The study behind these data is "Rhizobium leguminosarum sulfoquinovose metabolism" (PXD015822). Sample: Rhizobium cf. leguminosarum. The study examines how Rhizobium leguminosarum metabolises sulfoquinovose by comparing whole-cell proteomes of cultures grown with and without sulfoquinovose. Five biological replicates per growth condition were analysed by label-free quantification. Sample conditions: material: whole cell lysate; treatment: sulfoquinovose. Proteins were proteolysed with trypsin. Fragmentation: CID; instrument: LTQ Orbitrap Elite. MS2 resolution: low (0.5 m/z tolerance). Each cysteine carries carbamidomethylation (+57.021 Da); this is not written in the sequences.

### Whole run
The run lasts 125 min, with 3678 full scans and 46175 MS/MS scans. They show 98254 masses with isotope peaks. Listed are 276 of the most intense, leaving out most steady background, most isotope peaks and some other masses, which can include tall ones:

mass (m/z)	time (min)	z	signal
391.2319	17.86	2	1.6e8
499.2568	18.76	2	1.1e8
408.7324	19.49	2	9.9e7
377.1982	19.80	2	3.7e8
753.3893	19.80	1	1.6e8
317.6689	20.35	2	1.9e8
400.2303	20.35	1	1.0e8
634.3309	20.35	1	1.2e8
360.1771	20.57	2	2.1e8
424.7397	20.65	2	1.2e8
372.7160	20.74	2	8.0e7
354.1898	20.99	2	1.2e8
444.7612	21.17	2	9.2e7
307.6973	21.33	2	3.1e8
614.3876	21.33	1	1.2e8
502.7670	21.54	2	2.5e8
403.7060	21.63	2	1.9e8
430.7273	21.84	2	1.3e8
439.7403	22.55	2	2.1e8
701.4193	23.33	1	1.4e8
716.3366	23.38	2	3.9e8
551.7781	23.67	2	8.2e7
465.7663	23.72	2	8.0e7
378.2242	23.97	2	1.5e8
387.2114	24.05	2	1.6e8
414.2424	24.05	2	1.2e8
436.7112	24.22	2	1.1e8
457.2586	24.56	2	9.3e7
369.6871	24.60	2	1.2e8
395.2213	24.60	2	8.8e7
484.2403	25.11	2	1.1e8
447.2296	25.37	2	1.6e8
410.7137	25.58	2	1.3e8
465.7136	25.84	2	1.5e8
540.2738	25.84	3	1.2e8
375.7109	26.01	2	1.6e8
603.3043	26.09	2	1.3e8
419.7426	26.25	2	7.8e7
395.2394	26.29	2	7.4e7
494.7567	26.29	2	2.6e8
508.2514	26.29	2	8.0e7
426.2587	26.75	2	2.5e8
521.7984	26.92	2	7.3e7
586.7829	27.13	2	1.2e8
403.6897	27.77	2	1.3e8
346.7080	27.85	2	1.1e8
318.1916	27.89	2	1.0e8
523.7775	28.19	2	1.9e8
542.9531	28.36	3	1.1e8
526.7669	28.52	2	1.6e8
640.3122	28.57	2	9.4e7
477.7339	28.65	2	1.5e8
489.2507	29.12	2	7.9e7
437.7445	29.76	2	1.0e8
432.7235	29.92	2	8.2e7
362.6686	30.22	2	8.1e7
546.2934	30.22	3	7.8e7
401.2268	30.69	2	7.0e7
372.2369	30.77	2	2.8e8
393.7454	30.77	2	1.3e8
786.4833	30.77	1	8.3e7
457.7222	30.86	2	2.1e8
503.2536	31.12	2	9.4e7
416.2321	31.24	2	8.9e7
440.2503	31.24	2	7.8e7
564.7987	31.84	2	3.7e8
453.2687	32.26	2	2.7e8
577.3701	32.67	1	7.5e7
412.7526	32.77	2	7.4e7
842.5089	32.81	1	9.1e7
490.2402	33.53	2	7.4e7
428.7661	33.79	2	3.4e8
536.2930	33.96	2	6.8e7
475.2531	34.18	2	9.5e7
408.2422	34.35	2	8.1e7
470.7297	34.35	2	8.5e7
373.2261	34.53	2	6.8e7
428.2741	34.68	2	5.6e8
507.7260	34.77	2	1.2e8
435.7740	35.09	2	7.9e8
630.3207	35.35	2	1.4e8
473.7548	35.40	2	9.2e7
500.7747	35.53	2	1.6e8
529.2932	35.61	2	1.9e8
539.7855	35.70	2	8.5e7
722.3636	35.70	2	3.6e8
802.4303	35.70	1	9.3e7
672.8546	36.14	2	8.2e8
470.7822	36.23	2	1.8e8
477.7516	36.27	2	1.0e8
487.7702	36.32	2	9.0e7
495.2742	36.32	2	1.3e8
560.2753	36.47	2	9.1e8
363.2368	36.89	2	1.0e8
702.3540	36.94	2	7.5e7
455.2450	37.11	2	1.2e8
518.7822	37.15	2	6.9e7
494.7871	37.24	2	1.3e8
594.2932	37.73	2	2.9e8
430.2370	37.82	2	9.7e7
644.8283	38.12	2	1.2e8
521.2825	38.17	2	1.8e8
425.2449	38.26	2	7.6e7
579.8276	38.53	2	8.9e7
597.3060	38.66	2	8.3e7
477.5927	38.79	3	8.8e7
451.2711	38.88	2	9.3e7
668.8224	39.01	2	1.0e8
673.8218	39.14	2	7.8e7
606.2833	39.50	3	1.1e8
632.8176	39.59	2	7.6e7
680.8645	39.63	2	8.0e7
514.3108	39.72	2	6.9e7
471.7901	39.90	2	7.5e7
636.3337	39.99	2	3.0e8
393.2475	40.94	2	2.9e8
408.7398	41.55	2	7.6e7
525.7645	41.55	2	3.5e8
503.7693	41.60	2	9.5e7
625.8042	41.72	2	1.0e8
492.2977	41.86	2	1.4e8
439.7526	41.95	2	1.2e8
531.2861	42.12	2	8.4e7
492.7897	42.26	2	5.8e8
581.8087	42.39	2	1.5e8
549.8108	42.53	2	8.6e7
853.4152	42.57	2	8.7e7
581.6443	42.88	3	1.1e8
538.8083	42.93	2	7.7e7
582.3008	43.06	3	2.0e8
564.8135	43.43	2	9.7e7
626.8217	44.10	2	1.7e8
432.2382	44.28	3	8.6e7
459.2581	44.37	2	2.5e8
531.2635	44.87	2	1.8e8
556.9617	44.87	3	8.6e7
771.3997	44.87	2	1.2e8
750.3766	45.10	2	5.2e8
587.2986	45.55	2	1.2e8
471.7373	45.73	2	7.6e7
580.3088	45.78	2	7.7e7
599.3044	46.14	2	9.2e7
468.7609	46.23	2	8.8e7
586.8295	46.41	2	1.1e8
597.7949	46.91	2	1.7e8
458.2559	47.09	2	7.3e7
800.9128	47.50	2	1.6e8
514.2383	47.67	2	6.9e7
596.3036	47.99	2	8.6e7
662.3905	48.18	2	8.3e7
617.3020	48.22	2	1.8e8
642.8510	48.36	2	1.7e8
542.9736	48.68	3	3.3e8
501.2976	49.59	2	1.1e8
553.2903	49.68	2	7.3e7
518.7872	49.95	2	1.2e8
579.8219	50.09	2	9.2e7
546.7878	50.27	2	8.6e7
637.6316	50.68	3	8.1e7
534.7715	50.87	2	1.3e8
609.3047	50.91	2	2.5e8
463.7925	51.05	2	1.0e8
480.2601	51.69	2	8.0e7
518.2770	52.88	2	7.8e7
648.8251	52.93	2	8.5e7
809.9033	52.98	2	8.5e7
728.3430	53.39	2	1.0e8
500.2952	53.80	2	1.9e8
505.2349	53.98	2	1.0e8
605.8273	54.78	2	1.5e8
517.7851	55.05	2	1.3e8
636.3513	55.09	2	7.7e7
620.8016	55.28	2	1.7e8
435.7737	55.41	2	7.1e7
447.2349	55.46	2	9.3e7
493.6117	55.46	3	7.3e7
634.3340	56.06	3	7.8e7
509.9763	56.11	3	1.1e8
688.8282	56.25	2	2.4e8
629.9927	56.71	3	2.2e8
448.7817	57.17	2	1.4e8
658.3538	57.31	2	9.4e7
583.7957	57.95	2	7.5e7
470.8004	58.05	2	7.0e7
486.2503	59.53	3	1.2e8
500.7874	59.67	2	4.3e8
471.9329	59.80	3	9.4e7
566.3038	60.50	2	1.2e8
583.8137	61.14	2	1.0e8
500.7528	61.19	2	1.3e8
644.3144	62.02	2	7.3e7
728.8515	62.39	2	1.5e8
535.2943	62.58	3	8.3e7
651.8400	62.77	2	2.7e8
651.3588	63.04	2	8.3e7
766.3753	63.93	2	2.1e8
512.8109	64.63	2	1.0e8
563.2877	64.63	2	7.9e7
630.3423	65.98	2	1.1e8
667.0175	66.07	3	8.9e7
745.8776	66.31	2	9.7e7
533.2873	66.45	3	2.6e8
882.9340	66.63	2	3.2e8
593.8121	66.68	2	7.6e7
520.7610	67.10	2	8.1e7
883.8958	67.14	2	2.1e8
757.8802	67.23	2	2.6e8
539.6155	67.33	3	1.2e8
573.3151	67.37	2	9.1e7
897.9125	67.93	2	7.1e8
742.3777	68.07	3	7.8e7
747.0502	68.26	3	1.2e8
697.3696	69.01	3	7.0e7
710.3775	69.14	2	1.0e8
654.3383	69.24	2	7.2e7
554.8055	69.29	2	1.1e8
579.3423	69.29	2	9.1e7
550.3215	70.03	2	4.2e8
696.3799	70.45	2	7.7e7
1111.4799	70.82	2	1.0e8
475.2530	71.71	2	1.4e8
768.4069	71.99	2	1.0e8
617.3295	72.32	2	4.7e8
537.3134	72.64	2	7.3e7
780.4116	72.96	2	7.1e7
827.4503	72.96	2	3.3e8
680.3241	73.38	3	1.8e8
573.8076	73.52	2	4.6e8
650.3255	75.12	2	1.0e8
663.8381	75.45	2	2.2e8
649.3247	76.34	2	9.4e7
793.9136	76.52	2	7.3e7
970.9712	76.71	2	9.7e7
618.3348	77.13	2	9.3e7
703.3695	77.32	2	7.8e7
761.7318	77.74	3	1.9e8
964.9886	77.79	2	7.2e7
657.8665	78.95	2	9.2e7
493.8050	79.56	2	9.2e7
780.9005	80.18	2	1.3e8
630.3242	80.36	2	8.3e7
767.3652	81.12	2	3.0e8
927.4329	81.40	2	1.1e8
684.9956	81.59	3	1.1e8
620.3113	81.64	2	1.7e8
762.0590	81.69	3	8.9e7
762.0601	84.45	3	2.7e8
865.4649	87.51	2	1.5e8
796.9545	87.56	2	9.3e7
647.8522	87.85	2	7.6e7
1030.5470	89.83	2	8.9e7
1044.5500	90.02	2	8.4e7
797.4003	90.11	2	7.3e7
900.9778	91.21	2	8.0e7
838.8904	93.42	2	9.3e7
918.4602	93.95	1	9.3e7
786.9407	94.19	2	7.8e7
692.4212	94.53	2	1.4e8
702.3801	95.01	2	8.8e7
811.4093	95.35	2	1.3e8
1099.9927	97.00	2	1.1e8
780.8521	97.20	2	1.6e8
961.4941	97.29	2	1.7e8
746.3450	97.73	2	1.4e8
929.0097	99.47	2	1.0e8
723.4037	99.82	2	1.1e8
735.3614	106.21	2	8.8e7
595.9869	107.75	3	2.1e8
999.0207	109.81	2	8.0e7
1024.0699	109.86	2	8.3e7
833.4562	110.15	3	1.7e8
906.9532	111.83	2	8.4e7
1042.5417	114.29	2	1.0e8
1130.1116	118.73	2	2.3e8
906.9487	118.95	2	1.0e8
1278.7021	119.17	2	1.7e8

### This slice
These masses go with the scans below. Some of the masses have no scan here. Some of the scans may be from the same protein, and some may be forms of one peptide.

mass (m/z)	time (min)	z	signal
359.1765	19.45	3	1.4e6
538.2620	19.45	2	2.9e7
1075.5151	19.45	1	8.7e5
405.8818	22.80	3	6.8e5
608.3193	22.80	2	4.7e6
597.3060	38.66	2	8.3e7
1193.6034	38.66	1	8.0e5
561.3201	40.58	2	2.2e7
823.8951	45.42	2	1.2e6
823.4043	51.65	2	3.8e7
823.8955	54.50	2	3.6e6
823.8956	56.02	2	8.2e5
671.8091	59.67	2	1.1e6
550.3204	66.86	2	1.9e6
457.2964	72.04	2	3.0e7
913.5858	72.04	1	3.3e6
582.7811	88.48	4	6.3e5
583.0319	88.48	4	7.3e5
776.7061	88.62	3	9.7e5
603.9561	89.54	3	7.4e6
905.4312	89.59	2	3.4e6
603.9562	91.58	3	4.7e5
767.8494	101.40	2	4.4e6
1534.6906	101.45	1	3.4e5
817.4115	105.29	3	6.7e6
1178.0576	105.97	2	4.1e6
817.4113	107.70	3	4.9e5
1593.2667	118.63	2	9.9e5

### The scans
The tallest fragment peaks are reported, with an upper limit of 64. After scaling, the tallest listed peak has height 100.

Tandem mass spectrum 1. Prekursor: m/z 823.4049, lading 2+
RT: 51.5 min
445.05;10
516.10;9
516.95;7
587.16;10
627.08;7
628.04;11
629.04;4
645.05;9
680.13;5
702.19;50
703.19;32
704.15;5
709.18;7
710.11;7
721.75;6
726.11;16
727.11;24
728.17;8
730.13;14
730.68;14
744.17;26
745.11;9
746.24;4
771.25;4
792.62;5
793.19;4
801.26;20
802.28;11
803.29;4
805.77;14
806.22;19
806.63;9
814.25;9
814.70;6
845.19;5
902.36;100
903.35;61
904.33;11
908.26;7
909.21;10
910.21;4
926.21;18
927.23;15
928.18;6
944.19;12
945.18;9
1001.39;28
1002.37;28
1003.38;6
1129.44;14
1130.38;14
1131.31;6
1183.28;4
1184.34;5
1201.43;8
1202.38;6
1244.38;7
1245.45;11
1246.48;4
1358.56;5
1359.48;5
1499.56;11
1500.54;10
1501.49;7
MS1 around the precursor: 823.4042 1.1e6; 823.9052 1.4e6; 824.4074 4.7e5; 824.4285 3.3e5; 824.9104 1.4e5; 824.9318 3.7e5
Ions assigned:
445.05  y_4
516.10  y_5 +A
587.16  y_6 +A
702.19  y_7 +D
801.26  y_8 +V
902.36  y_9 +T
1001.39  y_10 +V
1129.44  y_11 +Q
1244.38  y_12 +D
1358.56  y_13 +N
730.68  y_14^2 +T
645.05  b_6
744.17  b_7 +V
845.19  b_8 +T
944.19  b_9 +V
1130.38  b_11 +DA
1201.43  b_12 +A
1499.56  b_15 +NAI
627.08  b_6-18
628.04  b_6-17
726.11  b_7-18
727.11  b_7-17
926.21  b_9-18
1183.28  b_12-18
1184.34  b_12-17
814.25  precursor-18^2
629.04  b_6-17 M+1
728.17  b_7-17 M+1
745.11  b_7 M+1
802.28  y_8 M+1
903.35  y_9 M+1
945.18  b_9 M+1
1131.31  b_11 M+1
1202.38  b_12 M+1
1359.48  y_13 M+1
1500.54  b_15 M+1
Sequence: DATNDQVTVDAANAIK
Assignment confidence: 99%
Source protein: Isocitrate dehydrogenase [NADP] (A4U53_18620, A0A179BVF0, Rhizobium leguminosarum)

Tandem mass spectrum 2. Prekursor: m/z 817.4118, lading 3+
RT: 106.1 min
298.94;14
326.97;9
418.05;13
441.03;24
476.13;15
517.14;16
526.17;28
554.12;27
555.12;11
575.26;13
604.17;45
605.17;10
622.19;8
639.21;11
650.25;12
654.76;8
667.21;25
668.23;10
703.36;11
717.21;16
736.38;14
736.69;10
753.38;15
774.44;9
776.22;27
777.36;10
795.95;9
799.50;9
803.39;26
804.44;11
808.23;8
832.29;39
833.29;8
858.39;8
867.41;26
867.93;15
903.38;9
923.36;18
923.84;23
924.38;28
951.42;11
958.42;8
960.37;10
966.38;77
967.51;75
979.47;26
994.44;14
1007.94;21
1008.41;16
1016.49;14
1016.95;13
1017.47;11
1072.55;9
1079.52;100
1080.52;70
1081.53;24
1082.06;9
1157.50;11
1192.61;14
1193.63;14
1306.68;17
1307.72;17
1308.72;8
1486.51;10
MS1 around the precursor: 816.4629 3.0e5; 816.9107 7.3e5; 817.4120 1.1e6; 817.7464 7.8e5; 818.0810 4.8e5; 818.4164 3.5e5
Ions assigned:
418.05  y_3 +ENR
517.14  y_4 +V
604.17  y_5 +S
717.21  y_6 +L
832.29  y_7 +D
979.47  y_8 +F
654.76  b_11^2
736.38  b_12^2 +Y
867.41  b_14^2 +FD
924.38  b_15^2 +L
1016.95  b_17^2 +SV
858.39  b_14-18^2
958.42  b_16-18^2
1007.94  b_17-18^2
1072.55  b_18-18^2
605.17  y_5 M+1
833.29  y_7 M+1
Sequence: LIHPYLDLDIDYFDLSVENR
Assignment confidence: 99%
Source protein: Isocitrate dehydrogenase [NADP] (A4U53_18620, A0A179BVF0, Rhizobium leguminosarum)

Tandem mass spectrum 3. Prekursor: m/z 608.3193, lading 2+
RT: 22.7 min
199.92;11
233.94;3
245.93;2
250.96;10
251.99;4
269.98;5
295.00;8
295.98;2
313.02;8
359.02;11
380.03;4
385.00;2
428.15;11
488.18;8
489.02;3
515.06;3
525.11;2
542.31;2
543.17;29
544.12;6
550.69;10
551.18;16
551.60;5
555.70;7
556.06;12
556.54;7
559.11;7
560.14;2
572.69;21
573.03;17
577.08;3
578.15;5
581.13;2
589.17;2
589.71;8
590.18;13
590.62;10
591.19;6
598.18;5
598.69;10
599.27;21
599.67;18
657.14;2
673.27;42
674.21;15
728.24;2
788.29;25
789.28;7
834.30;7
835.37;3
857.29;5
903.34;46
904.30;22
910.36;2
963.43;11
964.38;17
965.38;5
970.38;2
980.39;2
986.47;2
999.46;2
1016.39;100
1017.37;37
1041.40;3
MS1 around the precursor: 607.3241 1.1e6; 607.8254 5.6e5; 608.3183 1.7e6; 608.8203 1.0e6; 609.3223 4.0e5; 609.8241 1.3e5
Ions assigned:
245.93  y_2 +AR
359.02  y_3 +L
488.18  y_4 +E
673.27  y_6 +NA
788.29  y_7 +D
903.34  y_8 +D
1016.39  y_9 +L
572.69  y_10^2 +K
199.92  b_2 +AK
313.02  b_3 +L
428.15  b_4 +D
543.17  b_5 +D
657.14  b_6 +N
728.24  b_7 +A
857.29  b_8 +E
970.38  b_9 +L
1041.40  b_10 +A
999.46  y_9-17
525.11  b_5-18
599.27  precursor-18^2
489.02  y_4 M+1
544.12  b_5 M+1
674.21  y_6 M+1
789.28  y_7 M+1
904.30  y_8 M+1
1017.37  y_9 M+1
Sequence: AKLDDNAELAR
Assignment confidence: 99%
Source protein: Isocitrate dehydrogenase [NADP] (A4U53_18620, A0A179BVF0, Rhizobium leguminosarum)

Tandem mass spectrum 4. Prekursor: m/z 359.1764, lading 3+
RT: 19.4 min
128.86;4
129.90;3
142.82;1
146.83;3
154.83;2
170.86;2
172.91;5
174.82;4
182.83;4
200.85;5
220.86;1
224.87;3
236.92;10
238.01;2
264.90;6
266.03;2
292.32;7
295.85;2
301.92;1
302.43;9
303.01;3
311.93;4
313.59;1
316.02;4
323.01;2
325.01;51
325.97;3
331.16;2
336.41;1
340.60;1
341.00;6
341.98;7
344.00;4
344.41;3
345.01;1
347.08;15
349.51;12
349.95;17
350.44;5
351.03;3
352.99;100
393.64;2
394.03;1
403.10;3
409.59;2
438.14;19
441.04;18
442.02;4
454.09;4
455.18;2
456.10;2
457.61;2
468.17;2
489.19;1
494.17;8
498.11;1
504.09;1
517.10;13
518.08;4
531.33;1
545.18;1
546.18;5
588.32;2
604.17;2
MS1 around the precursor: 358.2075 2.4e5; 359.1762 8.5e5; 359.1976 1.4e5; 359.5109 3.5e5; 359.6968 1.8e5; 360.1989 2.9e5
Ions assigned:
174.82  y_1 +R
311.93  y_2 +H
441.04  y_3 +E
302.43  y_4^2 +Y
438.14  y_7^2 +GIT
200.85  b_2 +EA
236.92  b_5^2 +GIT
182.83  b_2-18
172.91  a_2
442.02  y_3 M+1
Sequence: EAGITYEHR
Assignment confidence: 99%
Source protein: Isocitrate dehydrogenase [NADP] (A4U53_18620, A0A179BVF0, Rhizobium leguminosarum)

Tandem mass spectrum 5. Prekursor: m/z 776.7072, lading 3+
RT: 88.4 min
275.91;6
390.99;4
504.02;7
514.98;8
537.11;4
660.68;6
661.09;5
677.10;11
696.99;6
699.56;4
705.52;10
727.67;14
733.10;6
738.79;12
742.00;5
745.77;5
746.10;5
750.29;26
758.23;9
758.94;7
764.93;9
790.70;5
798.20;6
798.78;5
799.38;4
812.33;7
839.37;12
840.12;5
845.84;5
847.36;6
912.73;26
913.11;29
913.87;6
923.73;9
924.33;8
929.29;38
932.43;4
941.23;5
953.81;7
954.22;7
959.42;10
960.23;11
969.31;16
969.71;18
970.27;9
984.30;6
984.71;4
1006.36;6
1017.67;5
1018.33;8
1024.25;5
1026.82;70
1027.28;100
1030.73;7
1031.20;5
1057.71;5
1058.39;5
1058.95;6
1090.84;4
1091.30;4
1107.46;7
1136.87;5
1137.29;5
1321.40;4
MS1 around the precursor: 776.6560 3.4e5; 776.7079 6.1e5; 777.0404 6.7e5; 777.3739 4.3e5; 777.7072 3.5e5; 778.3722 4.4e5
Ions assigned:
812.33  y_6
661.09  y_10^2
839.37  y_13^2 +EEV
913.11  y_14^2 +F
969.71  y_15^2 +I
1027.28  y_16^2 +D
727.67  y_17^3 +K
758.94  b_12^2
954.22  b_15^2 +FKD
750.29  b_12-17^2 or b_12-18^2
Sequence: FKDIFEEVYESEFKDQFK
Assignment confidence: 99%
Source protein: Isocitrate dehydrogenase [NADP] (A4U53_18620, A0A179BVF0, Rhizobium leguminosarum)

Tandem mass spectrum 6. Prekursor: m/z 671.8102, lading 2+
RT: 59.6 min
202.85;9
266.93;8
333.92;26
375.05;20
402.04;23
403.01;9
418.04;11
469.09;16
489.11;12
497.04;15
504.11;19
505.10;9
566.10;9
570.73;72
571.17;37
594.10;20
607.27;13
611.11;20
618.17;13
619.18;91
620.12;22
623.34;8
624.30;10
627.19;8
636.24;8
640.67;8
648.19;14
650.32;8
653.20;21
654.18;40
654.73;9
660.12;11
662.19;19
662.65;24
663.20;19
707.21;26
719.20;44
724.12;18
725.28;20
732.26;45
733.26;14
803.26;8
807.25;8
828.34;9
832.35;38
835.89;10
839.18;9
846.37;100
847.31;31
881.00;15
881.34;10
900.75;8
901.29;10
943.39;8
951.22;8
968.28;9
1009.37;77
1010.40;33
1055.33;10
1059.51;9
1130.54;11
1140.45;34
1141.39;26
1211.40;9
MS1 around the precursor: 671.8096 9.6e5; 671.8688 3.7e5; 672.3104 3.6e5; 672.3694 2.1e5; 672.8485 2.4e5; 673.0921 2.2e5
Ions assigned:
375.05  y_3 +SIR
504.11  y_4 +E
619.18  y_5 +D
732.26  y_6 +L
846.37  y_7 +N
1009.37  y_8 +Y
1140.45  y_9 +M
570.73  y_9^2
1211.40  y_10 +A
202.85  b_2 +MA
333.92  b_3 +M
497.04  b_4 +Y
611.11  b_5 +N
724.12  b_6 +L
839.18  b_7 +D
968.28  b_8 +E
1055.33  b_9 +S
828.34  y_7-18
594.10  b_5-17
707.21  b_6-17
951.22  b_8-17
469.09  a_4
662.65  precursor-18^2
505.10  y_4 M+1
620.12  y_5 M+1
733.26  y_6 M+1
847.31  y_7 M+1
1010.40  y_8 M+1
1141.39  y_9 M+1
Sequence: MAMYNLDESIR
Assignment confidence: 99%
Source protein: Isocitrate dehydrogenase [NADP] (A4U53_18620, A0A179BVF0, Rhizobium leguminosarum)

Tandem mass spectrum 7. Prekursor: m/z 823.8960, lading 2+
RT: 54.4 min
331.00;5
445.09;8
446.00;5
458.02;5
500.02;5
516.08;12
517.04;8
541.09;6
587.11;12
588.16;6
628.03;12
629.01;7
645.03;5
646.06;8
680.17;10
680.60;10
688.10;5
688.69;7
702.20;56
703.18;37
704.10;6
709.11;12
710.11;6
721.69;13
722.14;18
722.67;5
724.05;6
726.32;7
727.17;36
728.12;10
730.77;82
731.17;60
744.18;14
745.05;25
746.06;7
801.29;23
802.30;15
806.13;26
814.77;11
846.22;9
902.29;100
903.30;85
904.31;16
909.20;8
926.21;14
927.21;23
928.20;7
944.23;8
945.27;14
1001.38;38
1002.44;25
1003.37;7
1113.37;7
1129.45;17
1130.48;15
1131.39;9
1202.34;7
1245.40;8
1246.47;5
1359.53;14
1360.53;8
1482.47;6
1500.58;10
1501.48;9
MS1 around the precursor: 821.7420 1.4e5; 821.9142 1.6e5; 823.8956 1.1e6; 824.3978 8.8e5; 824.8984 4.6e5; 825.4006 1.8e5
Compared with scan 1, this peptide measures about 0.98 Da heavier. The peaks in common include scan 1's y_4, y_5, y_6, y_7, y_8, y_9, y_10 and y_14^2.
Ions assigned:
331.00  y_3 +AIK
445.09  y_4 +N
516.08  y_5 +A
587.11  y_6 +A
702.20  y_7 +D
801.29  y_8 +V
902.29  y_9 +T
1001.38  y_10 +V
1130.48  y_11 +Q[Deamidated]
1245.40  y_12 +D
1359.53  y_13 +N
680.17  y_13^2
730.77  y_14^2 +T
517.04  b_5
646.06  b_6 +Q[Deamidated]
745.05  b_7 +V
846.22  b_8 +T
945.27  b_9 +V
1202.34  b_12 +DAA
1500.58  b_15 +NAI
721.69  y_14-18^2
500.02  b_5-17
628.03  b_6-18
727.17  b_7-18
927.21  b_9-18
1482.47  b_15-18
814.77  precursor-18^2
588.16  y_6 M+1
746.06  b_7 M+1
802.30  y_8 M+1
1002.44  y_10 M+1
1246.47  y_12 M+1
1360.53  y_13 M+1
1501.48  b_15 M+1
Sequence: DATNDQ[Deamidated]VTVDAANAIK
Assignment confidence: 60%
Other candidates: DATN[Deamidated]DQVTVDAANAIK (confidence 35%)
Localization is not certain.
Source protein: Isocitrate dehydrogenase [NADP] (A4U53_18620, A0A179BVF0, Rhizobium leguminosarum)

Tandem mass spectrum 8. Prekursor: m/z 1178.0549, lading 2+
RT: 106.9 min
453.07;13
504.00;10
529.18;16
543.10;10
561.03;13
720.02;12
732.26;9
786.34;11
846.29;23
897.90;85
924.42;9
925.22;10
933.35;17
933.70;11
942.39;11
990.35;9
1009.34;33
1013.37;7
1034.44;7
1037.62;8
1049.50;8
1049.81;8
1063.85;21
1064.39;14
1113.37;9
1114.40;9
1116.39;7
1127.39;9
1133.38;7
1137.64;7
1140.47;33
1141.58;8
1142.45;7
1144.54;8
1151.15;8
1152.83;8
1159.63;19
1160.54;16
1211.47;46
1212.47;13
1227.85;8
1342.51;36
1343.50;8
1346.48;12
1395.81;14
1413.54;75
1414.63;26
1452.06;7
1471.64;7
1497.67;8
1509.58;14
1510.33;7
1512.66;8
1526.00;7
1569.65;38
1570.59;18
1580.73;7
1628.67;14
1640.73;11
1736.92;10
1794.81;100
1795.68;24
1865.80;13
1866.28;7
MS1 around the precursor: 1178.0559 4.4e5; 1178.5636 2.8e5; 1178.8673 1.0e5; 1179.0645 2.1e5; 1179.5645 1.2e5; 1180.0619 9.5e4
Against scan 6, this peptide measures about 1012.49 Da heavier. Recurring here: scan 6's y_6, y_7, y_8, y_9 and y_10. Moved by the same mass: scan 6's b_3 to 1346.48 (b_14 here), b_4 to 1509.58 (b_15 here).
Ions assigned:
732.26  y_6
846.29  y_7 +N
1009.34  y_8 +Y
1140.47  y_9 +M
1211.47  y_10 +A
1342.51  y_11 +M
1413.54  y_12 +A
1512.66  y_13 +V
1569.65  y_14 +G
1640.73  y_15 +A
1794.81  y_17 +PG
897.90  y_17^2
1865.80  y_18 +A
933.35  y_18^2
990.35  y_19^2 +N
1063.85  y_20^2 +F
1113.37  y_21^2 +V
561.03  b_5
786.34  b_8 +PGA
942.39  b_10 +GV
1013.37  b_11 +A
1144.54  b_12 +M
1346.48  b_14 +AM
1509.58  b_15 +Y
543.10  b_5-18
1127.39  b_12-17
1116.39  a_12
924.42  b_10-18 or y_18-18^2
1141.58  y_9 M+1
1212.47  y_10 M+1
1343.50  y_11 M+1
1414.63  y_12 M+1
1570.59  y_14 M+1
1795.68  y_17 M+1
Sequence: EVFNAPGAGVAMAMYNLDESIR
Assignment confidence: 99%
Source protein: Isocitrate dehydrogenase [NADP] (A4U53_18620, A0A179BVF0, Rhizobium leguminosarum)

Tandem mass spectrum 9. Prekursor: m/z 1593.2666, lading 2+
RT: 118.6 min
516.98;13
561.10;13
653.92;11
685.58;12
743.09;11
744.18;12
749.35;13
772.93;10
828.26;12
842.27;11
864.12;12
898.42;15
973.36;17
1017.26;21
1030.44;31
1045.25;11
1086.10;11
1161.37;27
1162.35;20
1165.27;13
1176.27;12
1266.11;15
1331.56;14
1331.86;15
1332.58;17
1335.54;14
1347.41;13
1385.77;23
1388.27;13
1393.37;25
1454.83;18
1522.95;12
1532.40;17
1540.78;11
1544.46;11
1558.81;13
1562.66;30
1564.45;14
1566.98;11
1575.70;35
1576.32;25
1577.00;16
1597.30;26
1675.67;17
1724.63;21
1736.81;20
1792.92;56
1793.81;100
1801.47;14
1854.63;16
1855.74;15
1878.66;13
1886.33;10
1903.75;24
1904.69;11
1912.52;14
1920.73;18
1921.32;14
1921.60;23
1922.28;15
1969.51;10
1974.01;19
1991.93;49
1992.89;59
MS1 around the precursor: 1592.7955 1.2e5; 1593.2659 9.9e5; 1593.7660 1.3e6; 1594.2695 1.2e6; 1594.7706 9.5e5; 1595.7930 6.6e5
Ions assigned:
516.98  y_5
743.09  y_7 +LL
842.27  y_8 +V
1030.44  y_10 +TS
1161.37  y_11 +M
1331.56  y_13 +GL
1792.92  y_18
1920.73  y_19 +Q
1991.93  y_20 +A
1454.83  y_29^2
1393.37  b_13
1597.30  b_15 +GF
1854.63  b_18 +GSL
1903.75  y_19-17
1176.27  b_11-18
1724.63  b_17-17
1162.35  y_11 M+1
1855.74  b_18 M+1
1904.69  y_19-17 M+1
1992.89  y_20 M+1
Sequence: NYDGDVQSDTVAQGFGSLGLMTSVLLTPDGK
Assignment confidence: 90%
Source protein: Isocitrate dehydrogenase [NADP] (A4U53_18620, A0A179BVF0, Rhizobium leguminosarum)

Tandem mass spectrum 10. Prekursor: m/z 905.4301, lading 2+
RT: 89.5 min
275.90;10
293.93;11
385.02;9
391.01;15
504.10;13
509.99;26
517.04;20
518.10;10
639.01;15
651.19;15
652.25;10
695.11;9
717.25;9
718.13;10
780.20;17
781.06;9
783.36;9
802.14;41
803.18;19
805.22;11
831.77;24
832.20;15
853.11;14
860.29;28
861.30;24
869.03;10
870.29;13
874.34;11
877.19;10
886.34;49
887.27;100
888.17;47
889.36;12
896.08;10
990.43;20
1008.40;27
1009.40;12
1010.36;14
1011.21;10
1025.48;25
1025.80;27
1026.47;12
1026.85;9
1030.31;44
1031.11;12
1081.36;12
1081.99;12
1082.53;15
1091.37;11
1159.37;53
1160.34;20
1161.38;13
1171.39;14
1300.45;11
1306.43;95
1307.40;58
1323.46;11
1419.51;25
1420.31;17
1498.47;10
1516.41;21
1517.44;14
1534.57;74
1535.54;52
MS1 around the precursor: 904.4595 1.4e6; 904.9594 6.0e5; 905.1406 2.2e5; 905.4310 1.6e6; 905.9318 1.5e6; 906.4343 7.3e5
Ions assigned:
293.93  y_2 +FK
509.99  y_4 +SE
639.01  y_5 +E
802.14  y_6 +Y
1030.31  y_8 +EV
1159.37  y_9 +E
1306.43  y_10 +F
1419.51  y_11 +I
1534.57  y_12 +D
831.77  y_13^2 +K
391.01  b_3 +FKD
504.10  b_4 +I
651.19  b_5 +F
780.20  b_6 +E
1008.40  b_8 +EV
1171.39  b_9 +Y
1300.45  b_10 +E
990.43  b_8-18
1498.47  b_12-18
781.06  b_6 M+1
803.18  y_6 M+1
1009.40  b_8 M+1
1031.11  y_8 M+1
1160.34  y_9 M+1
1307.40  y_10 M+1
1535.54  y_12 M+1
Sequence: FKDIFEEVYESEFK
Assignment confidence: 99%
Source protein: Isocitrate dehydrogenase [NADP] (A4U53_18620, A0A179BVF0, Rhizobium leguminosarum)

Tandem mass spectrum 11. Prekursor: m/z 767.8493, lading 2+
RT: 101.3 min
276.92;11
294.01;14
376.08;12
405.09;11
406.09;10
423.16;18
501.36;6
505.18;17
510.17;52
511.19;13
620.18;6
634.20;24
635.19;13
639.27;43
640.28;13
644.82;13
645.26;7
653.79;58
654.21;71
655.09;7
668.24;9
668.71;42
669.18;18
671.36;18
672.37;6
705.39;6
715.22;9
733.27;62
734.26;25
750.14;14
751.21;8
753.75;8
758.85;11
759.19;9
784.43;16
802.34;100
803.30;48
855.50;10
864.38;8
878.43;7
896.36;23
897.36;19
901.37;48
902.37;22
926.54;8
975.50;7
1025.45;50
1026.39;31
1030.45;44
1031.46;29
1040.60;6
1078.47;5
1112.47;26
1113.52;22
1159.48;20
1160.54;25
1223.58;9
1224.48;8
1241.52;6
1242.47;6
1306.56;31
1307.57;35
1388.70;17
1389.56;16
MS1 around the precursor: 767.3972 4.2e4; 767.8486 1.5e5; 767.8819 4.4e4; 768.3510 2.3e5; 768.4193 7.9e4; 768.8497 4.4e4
Against scan 10, the neutral mass is about 275.16 Da lighter. The peaks in common include that scan's y_2, y_4, y_5, y_6, y_8, y_9 and y_10. Shifted by that mass: scan 10's b_5 to 376.08 (b_3 here), b_6 to 505.18 (b_4 here), b_8 to 733.27 (b_6 here), b_9 to 896.36 (b_7 here), b_10 to 1025.45 (b_8 here).
Ions assigned:
294.01  y_2 +FK
423.16  y_3 +E
510.17  y_4 +S
639.27  y_5 +E
802.34  y_6 +Y
901.37  y_7 +V
1030.45  y_8 +E
1159.48  y_9 +E
1306.56  y_10 +F
654.21  y_10^2
376.08  b_3 +DIF
505.18  b_4 +E
634.20  b_5 +E
733.27  b_6 +V
896.36  b_7 +Y
1025.45  b_8 +E
1112.47  b_9 +S
1241.52  b_10 +E
1388.70  b_11 +F
405.09  y_3-18
644.82  y_10-18^2
715.22  b_6-18
878.43  b_7-18
705.39  a_6
758.85  precursor-18^2
511.19  y_4 M+1
635.19  b_5 M+1
640.28  y_5 M+1
734.26  b_6 M+1
803.30  y_6 M+1
902.37  y_7 M+1
1026.39  b_8 M+1
1031.46  y_8 M+1
1113.52  b_9 M+1
1242.47  b_10 M+1
1389.56  b_11 M+1
Sequence: DIFEEVYESEFK
Assignment confidence: 99%
Source protein: Isocitrate dehydrogenase [NADP] (A4U53_18620, A0A179BVF0, Rhizobium leguminosarum)

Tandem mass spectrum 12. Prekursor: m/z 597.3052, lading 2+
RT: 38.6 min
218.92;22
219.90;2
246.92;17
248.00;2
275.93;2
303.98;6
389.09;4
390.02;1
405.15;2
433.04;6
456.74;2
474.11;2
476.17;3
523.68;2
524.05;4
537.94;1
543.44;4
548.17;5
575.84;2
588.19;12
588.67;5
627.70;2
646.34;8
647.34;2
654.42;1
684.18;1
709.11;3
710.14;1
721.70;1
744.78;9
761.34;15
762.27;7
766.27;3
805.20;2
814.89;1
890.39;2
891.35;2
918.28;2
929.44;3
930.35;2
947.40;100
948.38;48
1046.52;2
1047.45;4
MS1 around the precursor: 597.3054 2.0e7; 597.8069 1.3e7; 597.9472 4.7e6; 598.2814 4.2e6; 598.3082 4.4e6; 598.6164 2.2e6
Ions assigned:
389.09  y_3 +IEK
646.34  y_6 +GTV
761.34  y_7 +D
947.40  y_9 +GE
523.68  y_10^2 +V
246.92  b_2 +FV
303.98  b_3 +G
433.04  b_4 +E
548.17  b_5 +D
805.20  b_8 +GTV
918.28  b_9 +I
1047.45  b_10 +E
929.44  y_9-18
218.92  a_2
405.15  a_4
588.19  precursor-18^2
390.02  y_3 M+1
647.34  y_6 M+1
762.27  y_7 M+1
948.38  y_9 M+1
Sequence: FVGEDGTVIEK
Assignment confidence: 99%
Source protein: Isocitrate dehydrogenase [NADP] (A4U53_18620, A0A179BVF0, Rhizobium leguminosarum)

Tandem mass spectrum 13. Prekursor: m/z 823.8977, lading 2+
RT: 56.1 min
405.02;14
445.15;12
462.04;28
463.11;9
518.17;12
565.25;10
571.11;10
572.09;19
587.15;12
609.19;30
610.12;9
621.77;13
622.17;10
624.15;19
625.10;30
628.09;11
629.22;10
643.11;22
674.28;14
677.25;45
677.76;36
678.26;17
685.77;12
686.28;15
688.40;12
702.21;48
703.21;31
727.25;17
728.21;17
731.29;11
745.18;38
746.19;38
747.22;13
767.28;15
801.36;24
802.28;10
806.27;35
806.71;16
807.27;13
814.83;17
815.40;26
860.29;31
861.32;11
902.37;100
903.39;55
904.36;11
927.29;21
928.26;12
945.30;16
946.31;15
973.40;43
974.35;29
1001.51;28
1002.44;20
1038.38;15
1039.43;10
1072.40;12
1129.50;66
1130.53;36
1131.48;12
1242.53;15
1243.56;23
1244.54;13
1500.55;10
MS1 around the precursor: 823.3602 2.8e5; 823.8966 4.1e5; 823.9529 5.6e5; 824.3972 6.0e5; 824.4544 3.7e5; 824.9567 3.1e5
Against scan 1, the neutral mass is about 0.99 Da heavier. The peaks in common include scan 1's y_4, y_6, y_7, y_8, y_9, y_10, y_11 and y_12.
Ions assigned:
445.15  y_4
587.15  y_6 +AA
702.21  y_7 +D
801.36  y_8 +V
902.37  y_9 +T
1001.51  y_10 +V
1129.50  y_11 +Q
565.25  y_11^2
1244.54  y_12 +D
518.17  b_5
745.18  b_7 +QV
945.30  b_9 +TV
1500.55  b_15
628.09  b_6-18
727.25  b_7-18
927.29  b_9-18
814.83  precursor-18^2
802.28  y_8 M+1
903.39  y_9 M+1
1002.44  y_10 M+1
1130.53  y_11 M+1
Sequence: DATN[Deamidated]DQVTVDAANAIK
Assignment confidence: 90%
Source protein: Isocitrate dehydrogenase [NADP] (A4U53_18620, A0A179BVF0, Rhizobium leguminosarum)

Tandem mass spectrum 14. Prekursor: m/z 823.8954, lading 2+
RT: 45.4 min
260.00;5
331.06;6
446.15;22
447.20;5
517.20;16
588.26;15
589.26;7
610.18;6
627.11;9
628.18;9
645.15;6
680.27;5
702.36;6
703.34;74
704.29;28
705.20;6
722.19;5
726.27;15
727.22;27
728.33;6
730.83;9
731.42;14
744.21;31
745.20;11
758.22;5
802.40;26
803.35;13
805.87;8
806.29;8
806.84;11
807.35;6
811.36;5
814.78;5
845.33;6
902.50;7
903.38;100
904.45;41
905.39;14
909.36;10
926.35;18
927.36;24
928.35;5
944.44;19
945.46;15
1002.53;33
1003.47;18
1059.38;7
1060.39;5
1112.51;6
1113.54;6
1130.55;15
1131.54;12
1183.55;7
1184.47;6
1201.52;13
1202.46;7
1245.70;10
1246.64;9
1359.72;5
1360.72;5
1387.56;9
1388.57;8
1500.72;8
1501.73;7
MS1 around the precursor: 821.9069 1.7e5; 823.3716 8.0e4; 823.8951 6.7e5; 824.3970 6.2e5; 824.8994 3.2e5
Against scan 1, this peptide measures about 0.98 Da heavier. The peaks in common include scan 1's b_6, b_7, b_8, b_9, b_12 and y_14^2.
Ions assigned:
331.06  y_3 +AIK
446.15  y_4 +N[Deamidated]
588.26  y_6 +AA
703.34  y_7 +D
802.40  y_8 +V
903.38  y_9 +T
1002.53  y_10 +V
1130.55  y_11 +Q
1245.70  y_12 +D
1359.72  y_13 +N
680.27  y_13^2
730.83  y_14^2 +T
645.15  b_6
744.21  b_7 +V
845.33  b_8 +T
944.44  b_9 +V
1059.38  b_10 +D
1201.52  b_12 +AA
1387.56  b_14 +N[Deamidated]A
1500.72  b_15 +I
627.11  b_6-18
628.18  b_6-17
726.27  b_7-18
727.22  b_7-17
926.35  b_9-18
927.36  b_9-17
1183.55  b_12-18
260.00  a_3
517.20  b_5 or y_5
814.78  precursor-18^2
447.20  y_4 M+1
589.26  y_6 M+1
704.29  y_7 M+1
728.33  b_7-17 M+1
745.20  b_7 M+1
803.35  y_8 M+1
904.45  y_9 M+1
928.35  b_9-17 M+1
1003.47  y_10 M+1
1060.39  b_10 M+1
1131.54  y_11 M+1
1202.46  b_12 M+1
1246.64  y_12 M+1
1360.72  y_13 M+1
1388.57  b_14 M+1
1501.73  b_15 M+1
Sequence: DATNDQVTVDAAN[Deamidated]AIK
Assignment confidence: 95%
Source protein: Isocitrate dehydrogenase [NADP] (A4U53_18620, A0A179BVF0, Rhizobium leguminosarum)

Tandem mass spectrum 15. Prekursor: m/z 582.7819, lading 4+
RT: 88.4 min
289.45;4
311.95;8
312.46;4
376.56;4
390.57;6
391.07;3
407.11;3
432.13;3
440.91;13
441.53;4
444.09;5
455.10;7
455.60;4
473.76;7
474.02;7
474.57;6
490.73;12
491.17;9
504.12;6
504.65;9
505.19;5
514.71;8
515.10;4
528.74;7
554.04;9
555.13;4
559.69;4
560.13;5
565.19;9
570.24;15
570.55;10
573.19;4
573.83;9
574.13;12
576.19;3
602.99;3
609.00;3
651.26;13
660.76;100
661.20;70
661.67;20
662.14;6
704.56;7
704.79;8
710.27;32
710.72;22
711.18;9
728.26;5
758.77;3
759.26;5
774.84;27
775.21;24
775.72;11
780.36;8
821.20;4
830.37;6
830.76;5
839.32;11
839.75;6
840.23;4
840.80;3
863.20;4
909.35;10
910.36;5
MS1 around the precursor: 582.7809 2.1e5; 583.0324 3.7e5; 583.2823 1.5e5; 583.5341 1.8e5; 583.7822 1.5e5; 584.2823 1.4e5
Compared with scan 10, the neutral mass is about 518.25 Da heavier. Shared peaks include scan 10's b_3, b_4, b_5 and b_6.
Ions assigned:
660.76  y_10^2
440.91  y_10^3
710.27  y_11^2 +V
774.84  y_12^2 +E
839.32  y_13^2 +E
391.07  b_3 +FKD
504.12  b_4 +I
651.26  b_5 +F
780.36  b_6 +E
909.35  b_7 +E
504.65  b_8^2 +V
570.24  y_9-18^2
910.36  b_7 M+1
Sequence: FKDIFEEVYESEFKDQFK
Assignment confidence: 99%
Source protein: Isocitrate dehydrogenase [NADP] (A4U53_18620, A0A179BVF0, Rhizobium leguminosarum)

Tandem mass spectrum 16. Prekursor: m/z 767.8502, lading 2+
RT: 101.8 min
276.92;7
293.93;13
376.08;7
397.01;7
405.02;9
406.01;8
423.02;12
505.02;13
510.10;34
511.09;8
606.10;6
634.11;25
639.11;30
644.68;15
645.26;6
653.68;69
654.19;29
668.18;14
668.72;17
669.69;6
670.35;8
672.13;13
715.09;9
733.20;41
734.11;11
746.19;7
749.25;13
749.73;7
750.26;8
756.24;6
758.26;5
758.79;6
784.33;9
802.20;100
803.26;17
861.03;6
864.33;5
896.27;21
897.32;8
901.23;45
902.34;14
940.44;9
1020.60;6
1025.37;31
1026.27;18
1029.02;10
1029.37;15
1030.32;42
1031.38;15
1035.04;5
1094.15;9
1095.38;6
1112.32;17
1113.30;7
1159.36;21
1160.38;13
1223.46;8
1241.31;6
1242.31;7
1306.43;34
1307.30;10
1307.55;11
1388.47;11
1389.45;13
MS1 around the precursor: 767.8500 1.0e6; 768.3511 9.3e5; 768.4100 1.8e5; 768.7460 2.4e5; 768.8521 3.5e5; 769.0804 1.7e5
The same precursor as scan 11. The peaks in common include scan 11's y_3, y_4, y_5, y_6, y_7, y_8, y_9 and y_10.
Ions assigned:
293.93  y_2 +FK
423.02  y_3 +E
510.10  y_4 +S
639.11  y_5 +E
802.20  y_6 +Y
901.23  y_7 +V
1030.32  y_8 +E
1159.36  y_9 +E
1306.43  y_10 +F
653.68  y_10^2
376.08  b_3 +DIF
505.02  b_4 +E
634.11  b_5 +E
733.20  b_6 +V
896.27  b_7 +Y
1025.37  b_8 +E
1112.32  b_9 +S
1241.31  b_10 +E
1388.47  b_11 +F
276.92  y_2-17
405.02  y_3-18
644.68  y_10-18^2
715.09  b_6-18
606.10  a_5
758.79  precursor-18^2
511.09  y_4 M+1
734.11  b_6 M+1
803.26  y_6 M+1
897.32  b_7 M+1
902.34  y_7 M+1
1026.27  b_8 M+1
1031.38  y_8 M+1
1113.30  b_9 M+1
1160.38  y_9 M+1
1307.30  y_10 M+1
Sequence: DIFEEVYESEFK
Assignment confidence: 99%
Source protein: Isocitrate dehydrogenase [NADP] (A4U53_18620, A0A179BVF0, Rhizobium leguminosarum)

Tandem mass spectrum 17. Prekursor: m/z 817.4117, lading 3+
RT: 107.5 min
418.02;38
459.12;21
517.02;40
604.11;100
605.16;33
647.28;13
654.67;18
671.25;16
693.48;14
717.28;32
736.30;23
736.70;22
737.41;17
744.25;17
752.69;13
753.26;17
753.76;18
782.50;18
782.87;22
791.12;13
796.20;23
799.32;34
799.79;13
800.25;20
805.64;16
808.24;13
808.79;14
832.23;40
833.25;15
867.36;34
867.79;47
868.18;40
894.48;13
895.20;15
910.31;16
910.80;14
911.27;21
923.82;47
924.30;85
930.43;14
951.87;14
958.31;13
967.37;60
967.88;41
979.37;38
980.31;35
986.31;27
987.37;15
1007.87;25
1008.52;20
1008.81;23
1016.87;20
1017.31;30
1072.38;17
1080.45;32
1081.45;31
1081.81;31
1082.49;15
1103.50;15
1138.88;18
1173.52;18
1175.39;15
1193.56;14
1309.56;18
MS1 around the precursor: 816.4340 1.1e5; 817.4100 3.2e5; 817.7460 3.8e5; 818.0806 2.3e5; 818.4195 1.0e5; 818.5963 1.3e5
Same precursor as scan 2. Recurring here: that scan's b_15^2, b_17^2, y_3, y_4, y_5, y_6, y_7 and y_8.
Ions assigned:
418.02  y_3 +ENR
517.02  y_4 +V
604.11  y_5 +S
717.28  y_6 +L
832.23  y_7 +D
979.37  y_8 +F
799.79  y_13^2
1080.45  b_9
1193.56  b_10 +I
654.67  b_11^2 +D
736.30  b_12^2 +Y
867.79  b_14^2 +FD
924.30  b_15^2 +L
967.37  b_16^2 +S
1017.31  b_17^2 +V
1081.81  b_18^2 +E
1138.88  b_19^2 +N
1103.50  y_18-18^2
958.31  b_16-18^2
1007.87  b_17-18^2
1072.38  b_18-18^2
605.16  y_5 M+1
833.25  y_7 M+1
Sequence: LIHPYLDLDIDYFDLSVENR
Assignment confidence: 99%
Source protein: Isocitrate dehydrogenase [NADP] (A4U53_18620, A0A179BVF0, Rhizobium leguminosarum)

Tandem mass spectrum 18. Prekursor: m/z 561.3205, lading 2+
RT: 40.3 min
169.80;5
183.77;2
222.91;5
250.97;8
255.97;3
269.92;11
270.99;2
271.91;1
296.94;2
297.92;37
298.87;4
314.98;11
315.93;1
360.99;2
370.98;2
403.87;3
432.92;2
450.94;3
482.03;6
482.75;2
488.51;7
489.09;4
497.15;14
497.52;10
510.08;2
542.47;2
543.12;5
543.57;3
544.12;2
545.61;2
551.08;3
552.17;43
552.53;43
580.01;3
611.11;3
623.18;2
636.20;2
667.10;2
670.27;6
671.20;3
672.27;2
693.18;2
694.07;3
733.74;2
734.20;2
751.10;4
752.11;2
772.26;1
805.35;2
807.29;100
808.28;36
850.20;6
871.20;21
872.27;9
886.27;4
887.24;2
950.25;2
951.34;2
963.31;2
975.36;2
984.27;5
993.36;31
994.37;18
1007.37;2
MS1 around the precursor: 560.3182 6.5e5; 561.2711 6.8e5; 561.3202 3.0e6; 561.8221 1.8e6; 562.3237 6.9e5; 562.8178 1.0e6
Ions assigned:
611.11  y_5
807.29  y_7 +PV
993.36  y_8 +W
497.15  y_8^2
314.98  b_2 +KW
297.92  b_2-17
552.53  precursor-18^2
808.28  y_7 M+1
994.37  y_8 M+1
Sequence: KWPVYLSTK
Assignment confidence: 60%
Source protein: Isocitrate dehydrogenase [NADP] (A4U53_18620, A0A179BVF0, Rhizobium leguminosarum), if the peptide is right

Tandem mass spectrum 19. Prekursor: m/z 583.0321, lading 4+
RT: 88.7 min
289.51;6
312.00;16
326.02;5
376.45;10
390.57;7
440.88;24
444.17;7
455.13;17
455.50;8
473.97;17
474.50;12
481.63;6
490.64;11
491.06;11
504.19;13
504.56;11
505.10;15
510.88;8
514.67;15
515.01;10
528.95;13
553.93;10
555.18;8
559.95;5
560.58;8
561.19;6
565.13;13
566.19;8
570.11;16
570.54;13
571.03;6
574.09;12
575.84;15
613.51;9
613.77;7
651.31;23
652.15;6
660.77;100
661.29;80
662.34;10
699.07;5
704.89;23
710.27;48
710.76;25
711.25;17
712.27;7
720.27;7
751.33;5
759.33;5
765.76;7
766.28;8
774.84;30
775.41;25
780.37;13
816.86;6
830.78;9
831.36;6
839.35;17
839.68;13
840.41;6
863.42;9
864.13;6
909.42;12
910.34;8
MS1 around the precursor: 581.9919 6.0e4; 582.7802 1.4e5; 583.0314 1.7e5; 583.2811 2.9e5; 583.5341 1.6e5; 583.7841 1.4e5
Ions assigned:
660.77  y_10^2
710.27  y_11^2 +V
774.84  y_12^2 +E
839.35  y_13^2 +E
504.19  b_4
651.31  b_5 +F
780.37  b_6 +E
909.42  b_7 +E
652.15  b_5 M+1
910.34  b_7 M+1
Sequence: FKDIFEEVYESEFKDQFK isolated at M+1
Assignment confidence: 90%
Source protein: Isocitrate dehydrogenase [NADP] (A4U53_18620, A0A179BVF0, Rhizobium leguminosarum)

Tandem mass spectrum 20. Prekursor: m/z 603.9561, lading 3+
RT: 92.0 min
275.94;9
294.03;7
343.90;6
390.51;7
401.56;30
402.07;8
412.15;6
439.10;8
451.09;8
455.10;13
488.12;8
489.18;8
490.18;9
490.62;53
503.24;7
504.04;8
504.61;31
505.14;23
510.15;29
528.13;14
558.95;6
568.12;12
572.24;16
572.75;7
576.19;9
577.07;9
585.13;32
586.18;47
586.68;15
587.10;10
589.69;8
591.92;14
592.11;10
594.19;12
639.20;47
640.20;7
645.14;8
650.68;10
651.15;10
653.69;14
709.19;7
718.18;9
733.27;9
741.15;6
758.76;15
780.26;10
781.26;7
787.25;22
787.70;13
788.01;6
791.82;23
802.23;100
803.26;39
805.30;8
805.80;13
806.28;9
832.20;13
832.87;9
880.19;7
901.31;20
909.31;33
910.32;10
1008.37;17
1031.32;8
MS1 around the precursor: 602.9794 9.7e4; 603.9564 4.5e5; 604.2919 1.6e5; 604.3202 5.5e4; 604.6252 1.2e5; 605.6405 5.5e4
The same neutral mass as scan 10, at another charge, but 3 min later. Recurring here: that scan's b_4, b_6, b_8, y_2, y_4, y_5 and y_6.
Ions assigned:
294.03  y_2 +FK
510.15  y_4 +SE
639.20  y_5 +E
802.23  y_6 +Y
401.56  y_6^2
901.31  y_7 +V
451.09  y_7^2
653.69  y_10^2 +FEE
504.04  b_4
780.26  b_6 +FE
390.51  b_6^2
909.31  b_7 +E
455.10  b_7^2
1008.37  b_8 +V
504.61  b_8^2
586.18  b_9^2 +Y
650.68  b_10^2 +E
758.76  b_12^2 or y_12-18^2
832.20  b_13^2 or y_13^2
640.20  y_5 M+1
803.26  y_6 M+1
910.32  b_7 M+1
Sequence: FKDIFEEVYESEFK
Assignment confidence: 99%
Source protein: Isocitrate dehydrogenase [NADP] (A4U53_18620, A0A179BVF0, Rhizobium leguminosarum)

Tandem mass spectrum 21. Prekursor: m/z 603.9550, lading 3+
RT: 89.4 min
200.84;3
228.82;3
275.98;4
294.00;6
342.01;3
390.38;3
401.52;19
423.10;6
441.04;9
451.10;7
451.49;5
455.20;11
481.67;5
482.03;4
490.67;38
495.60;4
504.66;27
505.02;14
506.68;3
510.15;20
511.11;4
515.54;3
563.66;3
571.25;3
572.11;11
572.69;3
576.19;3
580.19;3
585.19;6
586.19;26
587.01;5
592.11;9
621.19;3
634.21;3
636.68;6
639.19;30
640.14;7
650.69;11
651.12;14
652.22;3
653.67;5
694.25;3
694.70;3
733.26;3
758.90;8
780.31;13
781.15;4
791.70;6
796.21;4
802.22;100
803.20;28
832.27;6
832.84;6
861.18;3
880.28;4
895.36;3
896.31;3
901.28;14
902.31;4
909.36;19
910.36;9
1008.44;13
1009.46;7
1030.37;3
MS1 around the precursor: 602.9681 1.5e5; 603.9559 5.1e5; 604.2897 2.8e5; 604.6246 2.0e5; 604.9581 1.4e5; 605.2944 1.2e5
The same neutral mass as scan 10, at another charge and at about the same time. The peaks in common include scan 10's b_6, b_8, y_2, y_4, y_5, y_6 and y_8.
Ions assigned:
294.00  y_2 +FK
423.10  y_3 +E
510.15  y_4 +S
639.19  y_5 +E
802.22  y_6 +Y
401.52  y_6^2
901.28  y_7 +V
451.10  y_7^2
1030.37  y_8 +E
580.19  y_9^2 +E
653.67  y_10^2 +F
780.31  b_6
909.36  b_7 +E
455.20  b_7^2
1008.44  b_8 +V
504.66  b_8^2
586.19  b_9^2 +Y
650.69  b_10^2 +E
694.25  b_11^2 +S
621.19  y_5-18
634.21  b_5-17
511.11  y_4 M+1
640.14  y_5 M+1
781.15  b_6 M+1
803.20  y_6 M+1
902.31  y_7 M+1
910.36  b_7 M+1
1009.46  b_8 M+1
Sequence: FKDIFEEVYESEFK
Assignment confidence: 99%
Source protein: Isocitrate dehydrogenase [NADP] (A4U53_18620, A0A179BVF0, Rhizobium leguminosarum)

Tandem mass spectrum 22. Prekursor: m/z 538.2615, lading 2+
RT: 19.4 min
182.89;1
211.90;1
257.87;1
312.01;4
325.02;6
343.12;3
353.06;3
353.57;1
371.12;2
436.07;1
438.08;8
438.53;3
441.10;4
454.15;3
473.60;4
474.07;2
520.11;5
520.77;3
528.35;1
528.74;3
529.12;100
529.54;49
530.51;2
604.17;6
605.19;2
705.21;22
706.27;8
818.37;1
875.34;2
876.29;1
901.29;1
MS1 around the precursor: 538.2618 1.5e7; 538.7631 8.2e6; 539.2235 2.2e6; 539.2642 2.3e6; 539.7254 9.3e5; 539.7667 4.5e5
Same neutral mass as scan 4, at another charge and at about the same time. The peaks in common include scan 4's y_2, y_3 and y_7^2.
Ions assigned:
312.01  y_2 +HR
441.10  y_3 +E
604.17  y_4 +Y
705.21  y_5 +T
875.34  y_7 +GI
438.08  y_7^2
473.60  y_8^2 +A
371.12  b_4
901.29  b_8
454.15  b_5-18
343.12  a_4
529.12  precursor-18^2
605.19  y_4 M+1
706.27  y_5 M+1
876.29  y_7 M+1
Sequence: EAGITYEHR
Assignment confidence: 99%
Source protein: Isocitrate dehydrogenase [NADP] (A4U53_18620, A0A179BVF0, Rhizobium leguminosarum)

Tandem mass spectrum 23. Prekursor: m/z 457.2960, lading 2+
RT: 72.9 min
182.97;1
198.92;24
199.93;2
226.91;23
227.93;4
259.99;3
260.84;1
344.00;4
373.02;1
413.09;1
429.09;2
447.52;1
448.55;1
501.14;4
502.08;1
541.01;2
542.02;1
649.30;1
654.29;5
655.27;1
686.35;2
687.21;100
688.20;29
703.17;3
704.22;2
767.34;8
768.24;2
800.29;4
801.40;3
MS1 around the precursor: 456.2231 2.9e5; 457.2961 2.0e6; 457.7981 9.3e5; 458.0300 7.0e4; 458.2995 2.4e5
Ions assigned:
259.99  y_2 +IK
501.14  y_4 +QL
687.21  y_5 +W
344.00  y_5^2
800.29  y_6 +I
226.91  b_2 +II
654.29  b_5 +WQL
767.34  b_6 +I
198.92  a_2
502.08  y_4 M+1
655.27  b_5 M+1
688.20  y_5 M+1
768.24  b_6 M+1
Sequence: IIWQLIK
Assignment confidence: 99%
Source protein: Isocitrate dehydrogenase [NADP] (A4U53_18620, A0A179BVF0, Rhizobium leguminosarum)

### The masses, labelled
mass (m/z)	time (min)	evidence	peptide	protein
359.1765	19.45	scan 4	EAGITYEHR	Isocitrate dehydrogenase [NADP] (A0A179BVF0)
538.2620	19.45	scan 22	EAGITYEHR	Isocitrate dehydrogenase [NADP] (A0A179BVF0)
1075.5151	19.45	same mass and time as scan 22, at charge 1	EAGITYEHR	Isocitrate dehydrogenase [NADP] (A0A179BVF0)
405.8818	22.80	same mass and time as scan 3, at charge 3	AKLDDNAELAR	Isocitrate dehydrogenase [NADP] (A0A179BVF0)
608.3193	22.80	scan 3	AKLDDNAELAR	Isocitrate dehydrogenase [NADP] (A0A179BVF0)
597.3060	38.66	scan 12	FVGEDGTVIEK	Isocitrate dehydrogenase [NADP] (A0A179BVF0)
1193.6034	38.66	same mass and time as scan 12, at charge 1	FVGEDGTVIEK	Isocitrate dehydrogenase [NADP] (A0A179BVF0)
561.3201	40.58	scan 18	KWPVYLSTK (uncertain)	Isocitrate dehydrogenase [NADP] (A0A179BVF0), if the peptide is right
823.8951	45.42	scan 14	DATNDQVTVDAAN[Deamidated]AIK	Isocitrate dehydrogenase [NADP] (A0A179BVF0)
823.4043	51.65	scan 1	DATNDQVTVDAANAIK	Isocitrate dehydrogenase [NADP] (A0A179BVF0)
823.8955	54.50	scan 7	DATNDQ[Deamidated]VTVDAANAIK (site uncertain)	Isocitrate dehydrogenase [NADP] (A0A179BVF0)
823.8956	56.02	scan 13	DATN[Deamidated]DQVTVDAANAIK	Isocitrate dehydrogenase [NADP] (A0A179BVF0)
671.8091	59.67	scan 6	MAMYNLDESIR	Isocitrate dehydrogenase [NADP] (A0A179BVF0)
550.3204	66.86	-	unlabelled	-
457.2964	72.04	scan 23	IIWQLIK	Isocitrate dehydrogenase [NADP] (A0A179BVF0)
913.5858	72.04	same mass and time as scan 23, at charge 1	IIWQLIK	Isocitrate dehydrogenase [NADP] (A0A179BVF0)
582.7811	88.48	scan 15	FKDIFEEVYESEFKDQFK	Isocitrate dehydrogenase [NADP] (A0A179BVF0)
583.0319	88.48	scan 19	FKDIFEEVYESEFKDQFK isolated at M+1	Isocitrate dehydrogenase [NADP] (A0A179BVF0)
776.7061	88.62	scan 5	FKDIFEEVYESEFKDQFK	Isocitrate dehydrogenase [NADP] (A0A179BVF0)
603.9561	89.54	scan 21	FKDIFEEVYESEFK	Isocitrate dehydrogenase [NADP] (A0A179BVF0)
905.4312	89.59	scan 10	FKDIFEEVYESEFK	Isocitrate dehydrogenase [NADP] (A0A179BVF0)
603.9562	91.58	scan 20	FKDIFEEVYESEFK	Isocitrate dehydrogenase [NADP] (A0A179BVF0)
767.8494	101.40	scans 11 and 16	DIFEEVYESEFK	Isocitrate dehydrogenase [NADP] (A0A179BVF0)
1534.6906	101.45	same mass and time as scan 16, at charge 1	DIFEEVYESEFK	Isocitrate dehydrogenase [NADP] (A0A179BVF0)
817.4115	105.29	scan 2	LIHPYLDLDIDYFDLSVENR	Isocitrate dehydrogenase [NADP] (A0A179BVF0)
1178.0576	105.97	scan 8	EVFNAPGAGVAMAMYNLDESIR	Isocitrate dehydrogenase [NADP] (A0A179BVF0)
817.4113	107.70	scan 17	LIHPYLDLDIDYFDLSVENR	Isocitrate dehydrogenase [NADP] (A0A179BVF0)
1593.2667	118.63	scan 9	NYDGDVQSDTVAQGFGSLGLMTSVLLTPDGK	Isocitrate dehydrogenase [NADP] (A0A179BVF0)

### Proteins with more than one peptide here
- Scans 1, 2, 3, 4, 5, 6, 7, 8, 9, 10, 11, 12, 13, 14, 15, 16, 17, 19, 20, 21, 22 and 23: 12 peptides of Isocitrate dehydrogenase [NADP] (A4U53_18620, A0A179BVF0, Rhizobium leguminosarum). These scans cover residues 21-27, 30-65, 156-188, 221-247, 269-299 and 342-352 of its 403 residues. Scan 18 may belong here too.